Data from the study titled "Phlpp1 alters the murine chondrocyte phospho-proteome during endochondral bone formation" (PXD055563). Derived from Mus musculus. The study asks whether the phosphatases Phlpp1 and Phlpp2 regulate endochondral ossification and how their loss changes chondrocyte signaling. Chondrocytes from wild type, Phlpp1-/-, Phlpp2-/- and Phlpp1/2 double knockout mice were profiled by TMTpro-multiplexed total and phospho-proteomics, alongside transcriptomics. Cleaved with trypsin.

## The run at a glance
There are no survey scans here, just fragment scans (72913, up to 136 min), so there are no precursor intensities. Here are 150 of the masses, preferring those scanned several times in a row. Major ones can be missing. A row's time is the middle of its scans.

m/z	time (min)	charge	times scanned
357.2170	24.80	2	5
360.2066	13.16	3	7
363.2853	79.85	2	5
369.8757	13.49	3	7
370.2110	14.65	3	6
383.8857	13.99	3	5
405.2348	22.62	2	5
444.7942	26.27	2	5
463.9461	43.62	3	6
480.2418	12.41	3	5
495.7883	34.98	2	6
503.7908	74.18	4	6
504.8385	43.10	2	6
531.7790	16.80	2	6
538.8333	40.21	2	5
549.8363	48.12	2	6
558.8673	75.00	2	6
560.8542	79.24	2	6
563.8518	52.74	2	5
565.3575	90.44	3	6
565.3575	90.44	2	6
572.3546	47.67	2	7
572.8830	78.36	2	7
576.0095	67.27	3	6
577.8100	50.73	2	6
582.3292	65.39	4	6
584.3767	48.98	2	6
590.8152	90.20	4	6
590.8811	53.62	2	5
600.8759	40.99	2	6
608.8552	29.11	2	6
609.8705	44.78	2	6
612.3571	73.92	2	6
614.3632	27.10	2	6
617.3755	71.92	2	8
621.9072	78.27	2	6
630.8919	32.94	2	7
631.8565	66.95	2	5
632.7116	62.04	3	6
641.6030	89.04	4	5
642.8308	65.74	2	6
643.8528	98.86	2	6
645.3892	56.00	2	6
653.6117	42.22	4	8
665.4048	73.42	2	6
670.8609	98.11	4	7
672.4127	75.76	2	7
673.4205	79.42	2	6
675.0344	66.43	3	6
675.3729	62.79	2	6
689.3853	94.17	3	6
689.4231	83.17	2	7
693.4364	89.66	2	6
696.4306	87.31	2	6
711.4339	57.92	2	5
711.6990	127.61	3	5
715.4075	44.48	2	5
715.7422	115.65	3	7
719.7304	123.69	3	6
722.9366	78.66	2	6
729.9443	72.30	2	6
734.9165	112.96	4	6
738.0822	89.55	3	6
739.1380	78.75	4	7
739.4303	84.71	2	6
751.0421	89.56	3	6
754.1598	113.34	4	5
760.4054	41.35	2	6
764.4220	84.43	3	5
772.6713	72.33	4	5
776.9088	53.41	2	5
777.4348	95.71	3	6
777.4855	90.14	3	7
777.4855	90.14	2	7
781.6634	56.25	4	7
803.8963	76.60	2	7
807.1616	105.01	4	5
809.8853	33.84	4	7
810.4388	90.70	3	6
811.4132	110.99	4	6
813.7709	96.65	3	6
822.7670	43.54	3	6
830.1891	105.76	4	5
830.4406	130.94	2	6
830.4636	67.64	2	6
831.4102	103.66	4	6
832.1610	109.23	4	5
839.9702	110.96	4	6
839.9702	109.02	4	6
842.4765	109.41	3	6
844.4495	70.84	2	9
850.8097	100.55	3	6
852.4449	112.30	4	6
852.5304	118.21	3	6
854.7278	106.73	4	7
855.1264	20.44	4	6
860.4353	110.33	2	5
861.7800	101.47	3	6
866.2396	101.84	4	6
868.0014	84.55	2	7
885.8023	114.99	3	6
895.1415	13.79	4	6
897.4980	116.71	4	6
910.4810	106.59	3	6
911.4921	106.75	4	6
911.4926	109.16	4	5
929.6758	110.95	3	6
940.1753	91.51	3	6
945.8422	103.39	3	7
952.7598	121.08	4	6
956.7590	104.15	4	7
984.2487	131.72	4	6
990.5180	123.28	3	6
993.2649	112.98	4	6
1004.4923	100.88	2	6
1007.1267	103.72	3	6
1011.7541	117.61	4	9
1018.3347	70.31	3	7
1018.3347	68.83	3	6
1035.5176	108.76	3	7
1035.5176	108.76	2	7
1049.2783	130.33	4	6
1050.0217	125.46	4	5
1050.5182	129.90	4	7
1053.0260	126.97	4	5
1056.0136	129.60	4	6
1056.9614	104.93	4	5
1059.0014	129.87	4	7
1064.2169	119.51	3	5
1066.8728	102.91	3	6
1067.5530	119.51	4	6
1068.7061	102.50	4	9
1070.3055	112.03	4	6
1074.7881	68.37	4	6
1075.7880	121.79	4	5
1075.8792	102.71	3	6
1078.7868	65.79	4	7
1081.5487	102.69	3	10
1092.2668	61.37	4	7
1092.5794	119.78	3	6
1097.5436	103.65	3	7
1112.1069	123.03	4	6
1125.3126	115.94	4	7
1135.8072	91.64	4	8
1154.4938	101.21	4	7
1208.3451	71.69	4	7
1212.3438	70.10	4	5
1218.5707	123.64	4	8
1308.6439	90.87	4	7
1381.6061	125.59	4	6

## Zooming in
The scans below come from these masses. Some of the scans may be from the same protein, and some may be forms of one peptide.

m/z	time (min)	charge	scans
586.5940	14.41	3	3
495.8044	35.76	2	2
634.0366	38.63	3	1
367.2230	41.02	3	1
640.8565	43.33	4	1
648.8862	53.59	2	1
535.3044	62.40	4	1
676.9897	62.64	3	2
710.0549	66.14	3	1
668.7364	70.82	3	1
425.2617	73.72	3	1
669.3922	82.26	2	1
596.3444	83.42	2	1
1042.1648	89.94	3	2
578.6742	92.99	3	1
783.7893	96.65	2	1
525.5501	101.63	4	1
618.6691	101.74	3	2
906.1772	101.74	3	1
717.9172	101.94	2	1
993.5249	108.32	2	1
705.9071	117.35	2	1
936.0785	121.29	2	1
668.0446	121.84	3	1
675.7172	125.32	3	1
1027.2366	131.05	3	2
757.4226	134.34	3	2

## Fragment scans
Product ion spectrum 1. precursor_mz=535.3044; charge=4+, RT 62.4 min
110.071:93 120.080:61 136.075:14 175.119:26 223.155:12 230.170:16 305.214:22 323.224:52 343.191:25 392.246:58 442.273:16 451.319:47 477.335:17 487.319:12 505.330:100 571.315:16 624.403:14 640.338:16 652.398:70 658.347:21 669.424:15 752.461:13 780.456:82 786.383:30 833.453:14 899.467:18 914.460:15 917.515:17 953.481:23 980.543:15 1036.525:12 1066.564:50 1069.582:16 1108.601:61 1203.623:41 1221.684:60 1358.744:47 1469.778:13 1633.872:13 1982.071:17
Explained peaks: -
Best hit: not identified

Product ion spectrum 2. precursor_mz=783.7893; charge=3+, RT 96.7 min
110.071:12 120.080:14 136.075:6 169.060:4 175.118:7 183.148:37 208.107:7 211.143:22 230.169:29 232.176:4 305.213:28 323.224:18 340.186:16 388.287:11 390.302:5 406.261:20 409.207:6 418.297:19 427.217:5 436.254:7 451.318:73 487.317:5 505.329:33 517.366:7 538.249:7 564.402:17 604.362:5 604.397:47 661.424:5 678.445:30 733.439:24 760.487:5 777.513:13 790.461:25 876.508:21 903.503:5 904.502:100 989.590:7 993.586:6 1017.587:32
Explained peaks: 183.148 = internal-IP-CO; 211.143 = internal-IP; 305.213 = whole tag; 340.186 = internal-PIE; 406.261 = b1; 427.217 = internal-PIES; 451.318 = y1; 487.317 = b2-H2O; 505.329 = b2; 564.402 = y2; 604.397 = b3; 661.424 = y3-NH3; 678.445 = y3; 733.439 = b4; 760.487 = y4-NH3; 777.513 = y4; 790.461 = b5; 876.508 = a6; 904.502 = b6; 989.590 = a7; 993.586 = y6; 1017.587 = b7
Best hit: [TMTpro]-TVVEGNIPIESEVNLK[TMTpro] 99%
From: Lymphocyte-specific helicase (Hells, Q60848)

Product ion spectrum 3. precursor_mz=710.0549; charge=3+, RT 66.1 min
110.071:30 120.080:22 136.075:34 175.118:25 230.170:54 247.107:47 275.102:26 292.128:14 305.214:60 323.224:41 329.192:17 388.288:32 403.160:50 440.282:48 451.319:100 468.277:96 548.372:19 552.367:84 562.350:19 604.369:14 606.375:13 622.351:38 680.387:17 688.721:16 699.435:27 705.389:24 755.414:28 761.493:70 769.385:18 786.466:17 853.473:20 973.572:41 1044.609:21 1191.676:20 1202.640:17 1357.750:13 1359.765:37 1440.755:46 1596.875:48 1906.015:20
Explained peaks: 120.080 = immonium F; 136.075 = immonium Y; 175.118 = y1; 305.214 = whole tag; 329.192 = y3; 440.282 = a1; 468.277 = b1; 622.351 = b3; 680.387 = y10++; 688.721 = prec-CH4SO+++; 705.389 = b4-CH4SO; 761.493 = y4; 769.385 = b4; 973.572 = y6; 1044.609 = y7; 1191.676 = y8; 1359.765 = y10; 1596.875 = y13-CH4SO
Best hit: [TMTpro]-YPGM[Oxidation]PAFAPDK[TMTpro]PGR 99%
From: Serum paraoxonase/lactonase 3 (Pon3, Q62087)

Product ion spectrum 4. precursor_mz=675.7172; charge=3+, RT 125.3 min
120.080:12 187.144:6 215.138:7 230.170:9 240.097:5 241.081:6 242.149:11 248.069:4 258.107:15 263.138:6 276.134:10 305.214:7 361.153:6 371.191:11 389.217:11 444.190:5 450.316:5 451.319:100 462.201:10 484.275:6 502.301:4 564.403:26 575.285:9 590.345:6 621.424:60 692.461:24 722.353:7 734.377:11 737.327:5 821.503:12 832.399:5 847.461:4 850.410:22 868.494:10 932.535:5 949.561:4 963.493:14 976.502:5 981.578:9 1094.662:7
Explained peaks: 120.080 = immonium F; 187.144 = a2; 215.138 = b2; 240.097 = internal-QE-H2O; 242.149 = internal-QL; 248.069 = internal-SC[Carbamidomethyl]; 258.107 = internal-QE; 276.134 = internal-FQ; 305.214 = whole tag; 361.153 = internal-SC[Carbamidomethyl]I; 371.191 = internal-LQE; 389.217 = internal-IFQ; 444.190 = b4-H2O; 451.319 = y1; 462.201 = b4; 484.275 = internal-LLQE; 502.301 = internal-IFQL; 564.403 = y2; 575.285 = b5; 621.424 = y3; 692.461 = y4; 722.353 = b6; 821.503 = y5; 832.399 = b7-H2O; 850.410 = b7; 932.535 = y6-NH3; 949.561 = y6; 963.493 = b8
Best hit: ITSC[Carbamidomethyl]IFQLLQEAGIK[TMTpro] 99%
From: Bifunctional phosphoribosylaminoimidazole carboxylase/phosphoribosylaminoimidazole succinocarboxamide synthetase (Paics, Q9DCL9)

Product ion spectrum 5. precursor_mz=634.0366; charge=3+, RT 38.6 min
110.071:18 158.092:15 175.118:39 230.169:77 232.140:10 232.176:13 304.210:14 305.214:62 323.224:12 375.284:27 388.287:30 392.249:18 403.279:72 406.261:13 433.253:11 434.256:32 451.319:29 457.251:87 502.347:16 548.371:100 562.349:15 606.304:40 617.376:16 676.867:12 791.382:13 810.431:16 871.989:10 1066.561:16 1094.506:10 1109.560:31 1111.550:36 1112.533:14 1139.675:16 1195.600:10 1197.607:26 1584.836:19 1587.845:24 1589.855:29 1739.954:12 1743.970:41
Explained peaks: 305.214 = whole tag; 406.261 = a1; 434.256 = b1; 451.319 = y1; 548.371 = y2; 606.304 = b3; 676.867 = b7++; 791.382 = b5
Best hit: [TMTpro]-EGDGQK[TMTpro]EPK[TMTpro] 99%
From: Supervillin (Svil, Q8K4L3)

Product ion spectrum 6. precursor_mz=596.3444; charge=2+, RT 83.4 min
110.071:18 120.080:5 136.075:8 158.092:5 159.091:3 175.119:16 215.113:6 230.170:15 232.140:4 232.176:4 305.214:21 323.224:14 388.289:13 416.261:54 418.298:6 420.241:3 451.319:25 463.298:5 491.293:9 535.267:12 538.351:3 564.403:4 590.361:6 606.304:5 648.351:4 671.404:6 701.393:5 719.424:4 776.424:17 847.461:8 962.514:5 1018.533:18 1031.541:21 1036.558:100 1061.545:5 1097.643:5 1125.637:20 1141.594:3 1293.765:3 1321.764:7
Explained peaks: 158.092 = y1-NH3; 159.091 = immonium W; 175.119 = y1; 215.113 = y2-NH3; 232.140 = y2; 305.214 = whole tag; 416.261 = y4; 463.298 = a1; 491.293 = b1; 590.361 = b2; 701.393 = y7; 776.424 = b4; 847.461 = b5
Best hit: [TMTpro]-WVADALGR 99%
From: H(+)/Cl(-) exchange transporter 5 (Clcn5, Q9WVD4)

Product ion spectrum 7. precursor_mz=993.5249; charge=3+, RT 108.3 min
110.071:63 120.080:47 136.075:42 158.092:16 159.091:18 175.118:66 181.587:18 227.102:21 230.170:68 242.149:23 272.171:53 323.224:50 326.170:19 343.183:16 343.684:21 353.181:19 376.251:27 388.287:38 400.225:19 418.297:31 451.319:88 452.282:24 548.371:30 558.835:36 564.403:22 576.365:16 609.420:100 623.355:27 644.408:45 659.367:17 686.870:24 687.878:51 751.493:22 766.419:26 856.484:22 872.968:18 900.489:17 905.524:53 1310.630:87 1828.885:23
Explained peaks: 110.071 = immonium H; 120.080 = immonium F; 136.075 = immonium Y; 326.170 = internal-EVP; 343.183 = b4++; 343.684 = b4++ iso1; 451.319 = y1; 564.403 = y2; 905.524 = y5; 1310.630 = b9
Best hit: [TMTpro]-HGGELYFSDVYASLEVPEDIK[TMTpro] with an M+2 precursor 75%; anything else 25%
From: Arsenite methyltransferase (As3mt, Q91WU5), if the peptide is right

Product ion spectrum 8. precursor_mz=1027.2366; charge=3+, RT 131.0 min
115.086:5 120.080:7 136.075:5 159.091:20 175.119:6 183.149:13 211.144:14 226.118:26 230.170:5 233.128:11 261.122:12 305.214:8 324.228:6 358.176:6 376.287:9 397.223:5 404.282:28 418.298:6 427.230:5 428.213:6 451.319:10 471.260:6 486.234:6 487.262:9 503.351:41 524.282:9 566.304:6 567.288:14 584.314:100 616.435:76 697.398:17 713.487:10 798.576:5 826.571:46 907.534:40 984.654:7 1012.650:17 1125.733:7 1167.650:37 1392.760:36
Explained peaks: 120.080 = immonium F; 136.075 = immonium Y; 159.091 = immonium W; 175.119 = y1; 183.149 = internal-LP-CO; 211.144 = internal-LP; 226.118 = internal-PQ; 233.128 = internal-PY-CO; 261.122 = internal-PY; 305.214 = whole tag; 324.228 = internal-LPL; 358.176 = internal-PYP; 376.287 = a1; 397.223 = internal-PLW; 404.282 = b1; 471.260 = internal-PYPI; 486.234 = internal-PQPY; 487.262 = y5; 503.351 = b2; 566.304 = y6-H2O; 567.288 = y6-NH3; 584.314 = y6; 616.435 = b3; 697.398 = y7; 713.487 = b4; 798.576 = a5; 826.571 = b5; 907.534 = y9; 984.654 = a6; 1012.650 = b6; 1125.733 = b7; 1167.650 = y11; 1392.760 = y13
Best hit: [TMTpro]-VVLPLWLNFDGEPQPYPILPPGTGR 99%
From: von Hippel-Lindau disease tumor suppressor (Vhl, P40338)

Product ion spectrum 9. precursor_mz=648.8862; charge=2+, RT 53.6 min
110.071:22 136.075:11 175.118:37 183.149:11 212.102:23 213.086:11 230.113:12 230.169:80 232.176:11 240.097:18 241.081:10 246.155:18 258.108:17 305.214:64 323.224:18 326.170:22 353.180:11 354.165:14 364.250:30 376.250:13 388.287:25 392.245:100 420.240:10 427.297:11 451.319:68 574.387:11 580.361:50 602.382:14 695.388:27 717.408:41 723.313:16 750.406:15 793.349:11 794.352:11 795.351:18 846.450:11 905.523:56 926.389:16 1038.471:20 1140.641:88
Explained peaks: -
Best hit: unidentified

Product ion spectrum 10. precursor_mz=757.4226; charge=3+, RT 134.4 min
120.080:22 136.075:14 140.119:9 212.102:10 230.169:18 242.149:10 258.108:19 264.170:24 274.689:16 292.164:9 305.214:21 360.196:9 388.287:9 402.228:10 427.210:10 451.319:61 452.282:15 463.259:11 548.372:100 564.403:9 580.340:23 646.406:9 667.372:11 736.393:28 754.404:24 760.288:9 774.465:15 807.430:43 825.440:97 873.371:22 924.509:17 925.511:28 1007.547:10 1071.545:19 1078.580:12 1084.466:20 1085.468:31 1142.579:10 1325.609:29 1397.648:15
Explained peaks: -
Best hit: not identified

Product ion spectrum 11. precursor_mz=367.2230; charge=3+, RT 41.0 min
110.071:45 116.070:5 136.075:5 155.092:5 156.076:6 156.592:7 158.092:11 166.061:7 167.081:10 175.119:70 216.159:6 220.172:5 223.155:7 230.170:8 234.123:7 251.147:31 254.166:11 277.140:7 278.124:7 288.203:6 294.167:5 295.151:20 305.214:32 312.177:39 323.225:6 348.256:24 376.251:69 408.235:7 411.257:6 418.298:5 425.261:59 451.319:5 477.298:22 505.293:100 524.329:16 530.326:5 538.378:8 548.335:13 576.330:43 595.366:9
Explained peaks: 110.071 = immonium H; 156.592 = y2++; 158.092 = y1-NH3; 175.119 = y1; 294.167 = y2-H2O; 295.151 = y2-NH3; 305.214 = whole tag; 312.177 = y2; 348.256 = a1; 376.251 = b1; 408.235 = y3-NH3; 425.261 = y3; 477.298 = a2; 505.293 = b2; 524.329 = y4; 548.335 = a3; 576.330 = b3; 595.366 = y5
Best hit: [TMTpro]-AEAVLHR 99%
From: Ubiquitin-like modifier-activating enzyme 6 (Uba6, Q8C7R4)

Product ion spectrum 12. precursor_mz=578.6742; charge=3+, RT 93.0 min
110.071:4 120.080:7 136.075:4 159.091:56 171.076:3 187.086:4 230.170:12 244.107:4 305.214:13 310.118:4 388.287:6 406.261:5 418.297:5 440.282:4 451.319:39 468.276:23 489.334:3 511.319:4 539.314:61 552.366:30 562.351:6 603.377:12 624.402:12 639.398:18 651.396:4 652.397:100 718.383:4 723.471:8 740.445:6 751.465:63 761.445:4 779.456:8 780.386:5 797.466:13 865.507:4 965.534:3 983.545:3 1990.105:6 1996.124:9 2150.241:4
Explained peaks: 136.075 = immonium Y; 159.091 = immonium W; 244.107 = internal-WG; 305.214 = whole tag; 440.282 = a1; 451.319 = y1; 468.276 = b1; 511.319 = a2; 539.314 = b2; 552.366 = y2; 624.402 = a3; 639.398 = y3; 652.397 = b3; 723.471 = a4; 740.445 = y4; 751.465 = b4; 779.456 = y5-H2O; 797.466 = y5; 965.534 = y6-H2O; 983.545 = y6
Best hit: [TMTpro]-YALVWGTSTK[TMTpro] 99%
From: Developmentally-regulated GTP-binding protein 2 (Drg2, Q9QXB9)

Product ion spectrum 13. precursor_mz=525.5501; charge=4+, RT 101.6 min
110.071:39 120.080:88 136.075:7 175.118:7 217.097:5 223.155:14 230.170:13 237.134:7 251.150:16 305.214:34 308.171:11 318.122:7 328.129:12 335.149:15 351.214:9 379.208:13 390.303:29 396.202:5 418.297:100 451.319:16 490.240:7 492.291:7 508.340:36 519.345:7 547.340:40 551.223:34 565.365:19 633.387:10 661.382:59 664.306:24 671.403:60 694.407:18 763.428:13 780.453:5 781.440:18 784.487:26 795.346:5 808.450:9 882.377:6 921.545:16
Explained peaks: 110.071 = immonium H; 120.080 = immonium F; 136.075 = immonium Y; 223.155 = internal-HL-CO; 237.134 = internal-VH; 251.150 = internal-HL; 305.214 = whole tag; 308.171 = internal-AVH; 379.208 = internal-AAVH; 390.303 = a1; 418.297 = b1; 451.319 = y1; 508.340 = y2; 519.345 = a2; 547.340 = b2; 633.387 = a3; 661.382 = b3; 671.403 = y3; 780.453 = a4; 784.487 = y4; 808.450 = b4; 921.545 = y5
Best hit: [TMTpro]-LENFEAAVHLYGK[TMTpro] 99%
From: Small glutamine-rich tetratricopeptide repeat-containing protein alpha (Sgta, Q8BJU0)

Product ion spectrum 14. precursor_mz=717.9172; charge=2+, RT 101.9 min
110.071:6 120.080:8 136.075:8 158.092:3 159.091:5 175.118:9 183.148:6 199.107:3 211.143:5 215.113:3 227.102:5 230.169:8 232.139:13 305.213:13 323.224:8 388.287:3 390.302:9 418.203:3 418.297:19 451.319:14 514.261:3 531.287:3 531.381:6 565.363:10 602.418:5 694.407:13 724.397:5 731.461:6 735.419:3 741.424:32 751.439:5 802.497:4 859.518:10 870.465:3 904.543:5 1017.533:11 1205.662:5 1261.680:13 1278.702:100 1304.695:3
Explained peaks: 120.080 = immonium F; 158.092 = y1-NH3; 175.118 = y1; 215.113 = y2-NH3; 232.139 = y2; 305.213 = whole tag; 390.302 = a1; 418.203 = y4; 418.297 = b1; 514.261 = y5-NH3; 531.287 = y5; 565.363 = b2; 694.407 = b3; 724.397 = y7-NH3; 741.424 = y7; 870.465 = y8; 904.543 = b5; 1017.533 = y9
Best hit: [TMTpro]-IFEPILGEGR 99%
From: DNA polymerase delta catalytic subunit (Pold1, P52431)

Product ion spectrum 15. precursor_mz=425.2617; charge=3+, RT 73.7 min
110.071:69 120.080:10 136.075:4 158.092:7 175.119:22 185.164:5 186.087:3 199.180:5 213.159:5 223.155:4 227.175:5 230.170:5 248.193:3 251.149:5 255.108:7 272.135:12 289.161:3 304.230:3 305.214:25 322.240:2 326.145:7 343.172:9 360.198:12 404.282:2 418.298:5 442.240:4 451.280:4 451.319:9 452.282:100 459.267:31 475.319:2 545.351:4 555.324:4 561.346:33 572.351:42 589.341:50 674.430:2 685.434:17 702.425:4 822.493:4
Explained peaks: 110.071 = immonium H; 120.080 = immonium F; 158.092 = y1-NH3; 175.119 = y1; 185.164 = internal-LV-CO; 186.087 = internal-AN; 199.180 = internal-LL-CO; 213.159 = internal-LV; 223.155 = internal-HL-CO; 227.175 = internal-LL; 251.149 = internal-HL; 272.135 = y2-NH3; 289.161 = y2; 305.214 = whole tag; 343.172 = y3-NH3; 360.198 = y3; 442.240 = y4-NH3; 452.282 = b1; 459.267 = y4; 555.324 = y5-NH3; 561.346 = a2; 572.351 = y5; 589.341 = b2; 674.430 = a3; 685.434 = y6; 702.425 = b3; 822.493 = y7
Best hit: [TMTpro]-FHLLVANR 99%
From: TOM1-like protein 2 (Tom1l2, Q5SRX1)

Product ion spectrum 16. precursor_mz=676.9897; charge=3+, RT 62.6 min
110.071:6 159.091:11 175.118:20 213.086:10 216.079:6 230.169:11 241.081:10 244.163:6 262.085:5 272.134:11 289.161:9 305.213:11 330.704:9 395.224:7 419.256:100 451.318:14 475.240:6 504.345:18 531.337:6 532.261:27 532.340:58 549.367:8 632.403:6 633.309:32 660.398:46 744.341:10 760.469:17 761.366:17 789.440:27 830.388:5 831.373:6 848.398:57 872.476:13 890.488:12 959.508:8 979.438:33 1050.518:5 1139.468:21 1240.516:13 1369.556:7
Explained peaks: 159.091 = immonium W; 175.118 = y1; 262.085 = internal-TC[Carbamidomethyl]; 272.134 = y2-NH3; 289.161 = y2; 305.213 = whole tag; 419.256 = b1; 475.240 = y3; 504.345 = a2; 532.261 = y4; 532.340 = b2; 632.403 = a3; 633.309 = y5; 660.398 = b3; 744.341 = y6-NH3; 761.366 = y6; 789.440 = b4; 830.388 = y7-H2O; 831.373 = y7-NH3; 848.398 = y7; 872.476 = b5-H2O; 890.488 = b5; 979.438 = y8; 1050.518 = b6; 1139.468 = y9; 1240.516 = y10; 1369.556 = y11
Best hit: [TMTpro]-NIQETC[Carbamidomethyl]MSQTGWNR 99%
From: Glucose-6-phosphate 1-dehydrogenase X (G6pdx, Q00612)

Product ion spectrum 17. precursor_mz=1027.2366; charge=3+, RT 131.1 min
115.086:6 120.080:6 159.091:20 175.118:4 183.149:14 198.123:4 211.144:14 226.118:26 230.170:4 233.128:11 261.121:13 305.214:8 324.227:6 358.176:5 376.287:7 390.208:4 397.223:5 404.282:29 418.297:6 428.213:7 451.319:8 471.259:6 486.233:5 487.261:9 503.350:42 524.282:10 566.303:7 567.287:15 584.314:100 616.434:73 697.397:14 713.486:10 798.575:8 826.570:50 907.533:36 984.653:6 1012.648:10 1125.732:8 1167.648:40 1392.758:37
Same precursor as scan 8 and at about the same time. Recurring here: scan 8's b7, y1, y5, y6, y7, y9, y11 and y13.
Explained peaks: 120.080 = immonium F; 159.091 = immonium W; 175.118 = y1; 183.149 = internal-LP-CO; 198.123 = internal-PQ-CO; 211.144 = internal-LP; 226.118 = internal-PQ; 233.128 = internal-PY-CO; 261.121 = internal-PY; 305.214 = whole tag; 324.227 = internal-LPL; 358.176 = internal-PYP; 376.287 = a1; 390.208 = y4; 397.223 = internal-PLW; 404.282 = b1; 471.259 = internal-PYPI; 486.233 = internal-PQPY; 487.261 = y5; 503.350 = b2; 566.303 = y6-H2O; 567.287 = y6-NH3; 584.314 = y6; 616.434 = b3; 697.397 = y7; 713.486 = b4; 798.575 = a5; 826.570 = b5; 907.533 = y9; 984.653 = a6; 1012.648 = b6; 1125.732 = b7; 1167.648 = y11; 1392.758 = y13
Best hit: [TMTpro]-VVLPLWLNFDGEPQPYPILPPGTGR 99%
From: von Hippel-Lindau disease tumor suppressor (Vhl, P40338)

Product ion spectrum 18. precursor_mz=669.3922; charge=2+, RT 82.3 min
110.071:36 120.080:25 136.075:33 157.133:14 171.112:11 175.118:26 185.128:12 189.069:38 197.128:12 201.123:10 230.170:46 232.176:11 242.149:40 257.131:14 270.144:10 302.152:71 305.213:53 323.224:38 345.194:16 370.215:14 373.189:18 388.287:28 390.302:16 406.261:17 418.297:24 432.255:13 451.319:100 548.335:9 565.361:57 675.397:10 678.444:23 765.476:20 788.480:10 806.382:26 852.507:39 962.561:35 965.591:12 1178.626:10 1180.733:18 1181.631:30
Explained peaks: 189.069 = b2; 242.149 = internal-GLA; 302.152 = b3; 305.213 = whole tag; 345.194 = a4; 373.189 = b4; 451.319 = y1; 548.335 = y2-NH3; 565.361 = y2; 678.444 = y3; 765.476 = y4; 852.507 = y5; 965.591 = y6
Best hit: MGLALSSLNK[TMTpro] 99%
From: Small glutamine-rich tetratricopeptide repeat-containing protein alpha (Sgta, Q8BJU0)

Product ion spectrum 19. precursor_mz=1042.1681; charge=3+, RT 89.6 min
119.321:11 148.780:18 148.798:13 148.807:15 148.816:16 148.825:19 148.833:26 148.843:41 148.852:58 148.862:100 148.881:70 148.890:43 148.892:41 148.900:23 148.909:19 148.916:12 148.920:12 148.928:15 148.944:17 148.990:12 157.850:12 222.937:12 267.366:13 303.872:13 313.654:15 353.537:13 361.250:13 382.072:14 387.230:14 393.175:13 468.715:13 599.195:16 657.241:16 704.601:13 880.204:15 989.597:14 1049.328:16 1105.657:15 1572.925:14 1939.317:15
Explained peaks: -
Best hit: unassigned

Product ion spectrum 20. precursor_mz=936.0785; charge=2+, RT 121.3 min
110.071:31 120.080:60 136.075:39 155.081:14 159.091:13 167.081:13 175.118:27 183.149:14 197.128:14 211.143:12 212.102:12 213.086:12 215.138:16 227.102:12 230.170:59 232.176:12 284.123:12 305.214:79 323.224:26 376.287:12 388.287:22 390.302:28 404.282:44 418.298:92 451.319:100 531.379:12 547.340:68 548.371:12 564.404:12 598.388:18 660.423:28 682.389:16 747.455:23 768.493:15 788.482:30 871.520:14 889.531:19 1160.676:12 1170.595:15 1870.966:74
Explained peaks: 120.080 = immonium F; 197.128 = internal-TL-H2O; 215.138 = internal-TL; 305.214 = whole tag; 390.302 = a1; 418.298 = b1; 451.319 = y1; 547.340 = b2; 598.388 = y2; 660.423 = b3; 768.493 = y4; 788.482 = b4; 871.520 = b5-H2O; 889.531 = b5; 1160.676 = b8
Best hit: [TMTpro]-IEIQTLTGLFK[TMTpro] 99%
From: Caspase-6 (Casp6, O08738)

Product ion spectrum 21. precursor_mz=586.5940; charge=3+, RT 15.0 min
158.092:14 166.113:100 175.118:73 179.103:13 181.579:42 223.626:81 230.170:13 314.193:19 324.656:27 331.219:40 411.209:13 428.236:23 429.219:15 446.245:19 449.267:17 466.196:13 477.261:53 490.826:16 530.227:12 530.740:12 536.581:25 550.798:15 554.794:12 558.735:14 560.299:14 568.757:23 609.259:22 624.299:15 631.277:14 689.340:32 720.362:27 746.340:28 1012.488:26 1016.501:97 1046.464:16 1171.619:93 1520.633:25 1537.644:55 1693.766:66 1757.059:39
Explained peaks: 158.092 = y1-NH3; 166.113 = y2++; 175.118 = y1; 223.626 = y3++; 314.193 = y2-NH3; 324.656 = y5++; 331.219 = y2; 428.236 = y3-H2O; 429.219 = y3-NH3; 446.245 = y3; 449.267 = a2; 477.261 = b2; 558.735 = y9-H2O++; 560.299 = b3-CH4SO; 624.299 = b3; 631.277 = y5-NH3; 689.340 = b4-CH4SO; 1046.464 = b7-CH4SO
Best hit: [TMTpro]-GDM[Oxidation]EQNDSDN[Deamidated]RR 99%
From: Ras GTPase-activating protein-binding protein 2 (G3bp2, P97379)

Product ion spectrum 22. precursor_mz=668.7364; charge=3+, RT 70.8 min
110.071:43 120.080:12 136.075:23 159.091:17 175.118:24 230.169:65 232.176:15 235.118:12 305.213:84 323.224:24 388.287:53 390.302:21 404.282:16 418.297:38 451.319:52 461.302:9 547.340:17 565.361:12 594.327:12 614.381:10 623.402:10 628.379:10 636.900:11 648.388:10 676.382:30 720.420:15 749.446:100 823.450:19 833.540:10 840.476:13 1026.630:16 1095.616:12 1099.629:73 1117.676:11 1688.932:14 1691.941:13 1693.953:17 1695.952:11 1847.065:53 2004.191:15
Explained peaks: 120.080 = immonium F; 305.213 = whole tag; 390.302 = a1; 418.297 = b1; 451.319 = y1; 547.340 = b2; 565.361 = y2; 628.379 = b5++; 648.388 = a3; 676.382 = b3; 720.420 = b7++; 749.446 = y4; 823.450 = b4; 2004.191 = prec
Best hit: [TMTpro]-IEEFK[TMTpro]PSNK[TMTpro] 99%
From: Ubiquitin-like modifier-activating enzyme 6 (Uba6, Q8C7R4)

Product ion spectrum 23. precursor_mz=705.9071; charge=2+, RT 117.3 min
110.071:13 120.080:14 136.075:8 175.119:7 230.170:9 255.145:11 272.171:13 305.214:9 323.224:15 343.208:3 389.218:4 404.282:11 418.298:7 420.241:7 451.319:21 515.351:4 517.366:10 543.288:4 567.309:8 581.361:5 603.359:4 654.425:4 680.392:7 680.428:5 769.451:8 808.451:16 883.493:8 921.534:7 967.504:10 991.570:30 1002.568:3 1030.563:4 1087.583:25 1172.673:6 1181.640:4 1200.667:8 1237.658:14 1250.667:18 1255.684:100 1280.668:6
Explained peaks: 120.080 = immonium F; 175.119 = y1; 255.145 = y2-NH3; 272.171 = y2; 305.214 = whole tag; 343.208 = y3; 389.218 = internal-FLQ; 420.241 = b1; 567.309 = b2; 603.359 = y5; 680.392 = b3; 808.451 = b4; 921.534 = b5; 991.570 = y8
Best hit: [TMTpro]-DFLQLFAPR 99%
From: Transforming growth factor beta-1-induced transcript 1 protein (Tgfb1i1, Q62219)

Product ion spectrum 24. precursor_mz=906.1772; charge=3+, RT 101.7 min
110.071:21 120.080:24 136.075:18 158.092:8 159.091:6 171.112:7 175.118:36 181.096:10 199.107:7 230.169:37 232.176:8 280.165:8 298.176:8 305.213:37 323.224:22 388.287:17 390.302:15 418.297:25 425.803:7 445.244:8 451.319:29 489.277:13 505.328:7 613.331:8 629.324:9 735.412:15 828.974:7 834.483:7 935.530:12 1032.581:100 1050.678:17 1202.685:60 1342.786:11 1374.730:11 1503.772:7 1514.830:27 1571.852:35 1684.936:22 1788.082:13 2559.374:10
Explained peaks: 120.080 = immonium F; 136.075 = immonium Y; 158.092 = y1-NH3; 171.112 = internal-GI; 175.118 = y1; 181.096 = internal-PT-H2O; 199.107 = internal-PT; 280.165 = internal-PTV-H2O; 298.176 = internal-PTV; 305.213 = whole tag; 390.302 = a1; 418.297 = b1; 425.803 = b2++; 445.244 = internal-PTVF; 489.277 = y5; 735.412 = y7; 834.483 = y8; 935.530 = y9; 1032.581 = y10; 1050.678 = b4; 1202.685 = y12; 1342.786 = b6; 1374.730 = y14; 1503.772 = y15; 1514.830 = b8; 1571.852 = b9; 1684.936 = b10
Best hit: [TMTpro]-IK[TMTpro]AEYEGDGIPTVFVSVAGR 99%
From: Bifunctional phosphoribosylaminoimidazole carboxylase/phosphoribosylaminoimidazole succinocarboxamide synthetase (Paics, Q9DCL9)

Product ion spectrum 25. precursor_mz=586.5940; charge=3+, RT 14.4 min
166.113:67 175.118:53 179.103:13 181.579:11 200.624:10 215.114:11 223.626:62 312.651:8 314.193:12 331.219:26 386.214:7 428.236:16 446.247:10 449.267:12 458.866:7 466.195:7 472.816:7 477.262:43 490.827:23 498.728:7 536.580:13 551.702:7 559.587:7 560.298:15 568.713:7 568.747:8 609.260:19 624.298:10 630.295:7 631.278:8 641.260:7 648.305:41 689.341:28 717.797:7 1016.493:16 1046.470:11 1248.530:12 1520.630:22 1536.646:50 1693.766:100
The same precursor as scan 21. The peaks in common include scan 21's b2, b3, y1, y2, y2++, y3 and y3++.
Explained peaks: 166.113 = y2++; 175.118 = y1; 215.114 = y3-NH3++; 223.626 = y3++; 314.193 = y2-NH3; 331.219 = y2; 428.236 = y3-H2O; 446.247 = y3; 449.267 = a2; 477.262 = b2; 560.298 = b3-CH4SO; 609.260 = y10-CH4SO++; 624.298 = b3; 630.295 = y5-H2O; 631.278 = y5-NH3; 641.260 = y10++; 648.305 = y5; 689.341 = b4-CH4SO; 1046.470 = b7-CH4SO; 1248.530 = b9-CH4SO
Best hit: [TMTpro]-GDM[Oxidation]EQNDSDN[Deamidated]RR 99%
From: Ras GTPase-activating protein-binding protein 2 (G3bp2, P97379)

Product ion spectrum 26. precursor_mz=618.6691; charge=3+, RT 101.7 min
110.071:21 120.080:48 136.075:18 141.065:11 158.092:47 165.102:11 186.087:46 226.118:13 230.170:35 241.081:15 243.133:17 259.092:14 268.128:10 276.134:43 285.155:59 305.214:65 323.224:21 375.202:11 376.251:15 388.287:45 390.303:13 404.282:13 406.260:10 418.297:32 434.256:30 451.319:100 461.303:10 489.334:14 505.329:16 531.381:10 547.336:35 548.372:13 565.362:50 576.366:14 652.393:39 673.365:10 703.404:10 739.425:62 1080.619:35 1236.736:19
Explained peaks: 120.080 = immonium F; 158.092 = a2; 186.087 = b2; 241.081 = internal-EE-H2O; 243.133 = internal-LE; 259.092 = internal-EE; 268.128 = b3-NH3; 276.134 = internal-FQ; 285.155 = b3; 305.214 = whole tag; 375.202 = internal-VFQ; 451.319 = y1; 565.362 = y2; 652.393 = y3; 673.365 = b6; 739.425 = y4
Best hit: NAVFQLEEALSSNK[TMTpro] 99%
From: Ubiquitin-like modifier-activating enzyme 6 (Uba6, Q8C7R4)

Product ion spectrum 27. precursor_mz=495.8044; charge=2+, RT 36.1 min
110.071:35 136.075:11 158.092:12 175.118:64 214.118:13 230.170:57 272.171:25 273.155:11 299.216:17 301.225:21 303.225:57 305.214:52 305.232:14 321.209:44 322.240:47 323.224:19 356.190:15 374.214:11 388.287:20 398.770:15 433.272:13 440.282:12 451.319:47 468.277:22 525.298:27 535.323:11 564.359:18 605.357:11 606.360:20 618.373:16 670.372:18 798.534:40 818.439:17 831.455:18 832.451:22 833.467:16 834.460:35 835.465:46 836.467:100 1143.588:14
Explained peaks: -
Best hit: no confident match

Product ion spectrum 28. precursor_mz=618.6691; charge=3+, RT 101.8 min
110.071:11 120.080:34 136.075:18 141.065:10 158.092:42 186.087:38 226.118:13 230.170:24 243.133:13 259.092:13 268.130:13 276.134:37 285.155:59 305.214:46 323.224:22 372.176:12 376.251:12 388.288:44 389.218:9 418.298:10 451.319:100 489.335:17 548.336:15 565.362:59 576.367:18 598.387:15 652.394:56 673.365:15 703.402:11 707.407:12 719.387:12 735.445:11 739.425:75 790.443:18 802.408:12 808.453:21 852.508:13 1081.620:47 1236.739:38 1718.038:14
The same precursor as scan 26 and at about the same time. Recurring here: that scan's b2, b3, b6, y1, y2, y3 and y4.
Explained peaks: 120.080 = immonium F; 158.092 = a2; 186.087 = b2; 243.133 = internal-LE; 259.092 = internal-EE; 268.130 = b3-NH3; 276.134 = internal-FQ; 285.155 = b3; 305.214 = whole tag; 372.176 = internal-LEE; 389.218 = internal-FQL; 451.319 = y1; 548.336 = y2-NH3; 565.362 = y2; 652.394 = y3; 673.365 = b6; 739.425 = y4; 802.408 = b7; 852.508 = y5
Best hit: NAVFQLEEALSSNK[TMTpro] 99%
From: Ubiquitin-like modifier-activating enzyme 6 (Uba6, Q8C7R4)

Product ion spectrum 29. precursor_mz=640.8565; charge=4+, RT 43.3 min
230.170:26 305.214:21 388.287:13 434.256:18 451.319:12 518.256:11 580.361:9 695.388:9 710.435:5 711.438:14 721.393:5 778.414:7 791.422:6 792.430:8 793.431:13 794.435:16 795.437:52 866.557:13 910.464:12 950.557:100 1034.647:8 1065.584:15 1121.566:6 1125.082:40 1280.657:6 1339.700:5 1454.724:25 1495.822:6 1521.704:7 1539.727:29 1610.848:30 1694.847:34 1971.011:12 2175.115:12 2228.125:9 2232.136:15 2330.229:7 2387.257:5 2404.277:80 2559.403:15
Explained peaks: 305.214 = whole tag; 434.256 = b1; 451.319 = y1; 580.361 = y2; 695.388 = y3; 866.557 = b2; 950.557 = y5; 1034.647 = b4; 1065.584 = y6; 1495.822 = b9; 1610.848 = b10; 1694.847 = y13
Best hit: [TMTpro]-EK[TMTpro]PATTGSDDVRDEK[TMTpro] 99%
From: Glucose-6-phosphate 1-dehydrogenase X (G6pdx, Q00612)

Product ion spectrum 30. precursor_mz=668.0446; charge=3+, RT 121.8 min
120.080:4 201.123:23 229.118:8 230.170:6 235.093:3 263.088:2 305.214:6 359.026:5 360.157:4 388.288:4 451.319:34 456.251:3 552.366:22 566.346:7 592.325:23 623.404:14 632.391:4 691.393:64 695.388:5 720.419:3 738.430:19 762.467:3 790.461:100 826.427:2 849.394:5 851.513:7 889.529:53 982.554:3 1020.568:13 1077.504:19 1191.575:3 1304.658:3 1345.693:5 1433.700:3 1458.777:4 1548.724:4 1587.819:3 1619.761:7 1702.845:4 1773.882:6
Explained peaks: 201.123 = internal-LD-CO; 229.118 = internal-LD; 235.093 = internal-MM-CO; 263.088 = internal-MM; 305.214 = whole tag; 360.157 = internal-MLD; 451.319 = y1; 552.366 = y2; 592.325 = b3; 623.404 = y3; 691.393 = b4; 720.419 = y4-H2O; 738.430 = y4; 762.467 = a5; 790.461 = b5; 851.513 = y5; 889.529 = b6; 982.554 = y6; 1020.568 = b7
Best hit: [TMTpro]-TADVVVMMLDATK[TMTpro] 99%
From: Developmentally-regulated GTP-binding protein 2 (Drg2, Q9QXB9)

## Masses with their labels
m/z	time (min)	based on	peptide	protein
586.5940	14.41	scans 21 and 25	[TMTpro]-GDM[Oxidation]EQNDSDN[Deamidated]RR	G3bp2
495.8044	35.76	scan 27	unknown	-
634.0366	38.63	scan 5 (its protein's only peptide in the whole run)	[TMTpro]-EGDGQK[TMTpro]EPK[TMTpro]	Svil (rests on one peptide)
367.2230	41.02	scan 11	[TMTpro]-AEAVLHR	Uba6
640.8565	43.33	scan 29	[TMTpro]-EK[TMTpro]PATTGSDDVRDEK[TMTpro]	G6pdx
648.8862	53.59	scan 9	unknown	-
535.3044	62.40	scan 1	unknown	-
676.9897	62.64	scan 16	[TMTpro]-NIQETC[Carbamidomethyl]MSQTGWNR	G6pdx
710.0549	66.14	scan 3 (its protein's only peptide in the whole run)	[TMTpro]-YPGM[Oxidation]PAFAPDK[TMTpro]PGR	Pon3 (rests on one peptide)
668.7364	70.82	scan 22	[TMTpro]-IEEFK[TMTpro]PSNK[TMTpro]	Uba6
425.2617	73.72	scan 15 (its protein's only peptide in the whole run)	[TMTpro]-FHLLVANR	Tom1l2 (rests on one peptide)
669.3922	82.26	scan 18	MGLALSSLNK[TMTpro]	Sgta
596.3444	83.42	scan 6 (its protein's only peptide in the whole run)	[TMTpro]-WVADALGR	Clcn5 (rests on one peptide)
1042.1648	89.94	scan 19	unknown	-
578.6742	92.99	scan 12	[TMTpro]-YALVWGTSTK[TMTpro]	Drg2
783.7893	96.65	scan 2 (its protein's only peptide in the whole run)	[TMTpro]-TVVEGNIPIESEVNLK[TMTpro]	Hells (rests on one peptide)
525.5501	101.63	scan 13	[TMTpro]-LENFEAAVHLYGK[TMTpro]	Sgta
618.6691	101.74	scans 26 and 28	NAVFQLEEALSSNK[TMTpro]	Uba6
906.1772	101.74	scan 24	[TMTpro]-IK[TMTpro]AEYEGDGIPTVFVSVAGR	Paics
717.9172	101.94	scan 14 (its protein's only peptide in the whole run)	[TMTpro]-IFEPILGEGR	Pold1 (rests on one peptide)
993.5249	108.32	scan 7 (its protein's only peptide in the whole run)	[TMTpro]-HGGELYFSDVYASLEVPEDIK[TMTpro] with an M+2 precursor (uncertain)	As3mt, if the peptide is right (rests on one peptide)
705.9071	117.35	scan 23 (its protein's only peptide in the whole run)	[TMTpro]-DFLQLFAPR	Tgfb1i1 (rests on one peptide)
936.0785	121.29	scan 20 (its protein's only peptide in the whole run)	[TMTpro]-IEIQTLTGLFK[TMTpro]	Casp6 (rests on one peptide)
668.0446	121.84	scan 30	[TMTpro]-TADVVVMMLDATK[TMTpro]	Drg2
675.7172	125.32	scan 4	ITSC[Carbamidomethyl]IFQLLQEAGIK[TMTpro]	Paics
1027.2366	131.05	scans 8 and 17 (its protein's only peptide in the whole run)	[TMTpro]-VVLPLWLNFDGEPQPYPILPPGTGR	Vhl (rests on one peptide)
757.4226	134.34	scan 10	unknown	-

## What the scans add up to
- Scans 4 and 24: 2 peptides of Bifunctional phosphoribosylaminoimidazole carboxylase/phosphoribosylaminoimidazole succinocarboxamide synthetase (Paics, Q9DCL9). These scans cover residues 60-74 and 312-331 of its 425 residues.
- Scans 11, 22, 26 and 28: 3 peptides of Ubiquitin-like modifier-activating enzyme 6 (Uba6, Q8C7R4). These scans cover residues 119-125, 792-800 and 823-836 of its 1053 residues.
- Scans 12 and 30: 2 peptides of Developmentally-regulated GTP-binding protein 2 (Drg2, Q9QXB9). These scans cover residues 139-151 and 332-341 of its 364 residues.
- Scans 13 and 18: 2 peptides of Small glutamine-rich tetratricopeptide repeat-containing protein alpha (Sgta, Q8BJU0). These scans cover residues 105-117 and 166-175 of its 315 residues.
- Scans 16 and 29: 2 peptides of Glucose-6-phosphate 1-dehydrogenase X (G6pdx, Q00612). These scans cover residues 153-166 and 274-288 of its 515 residues.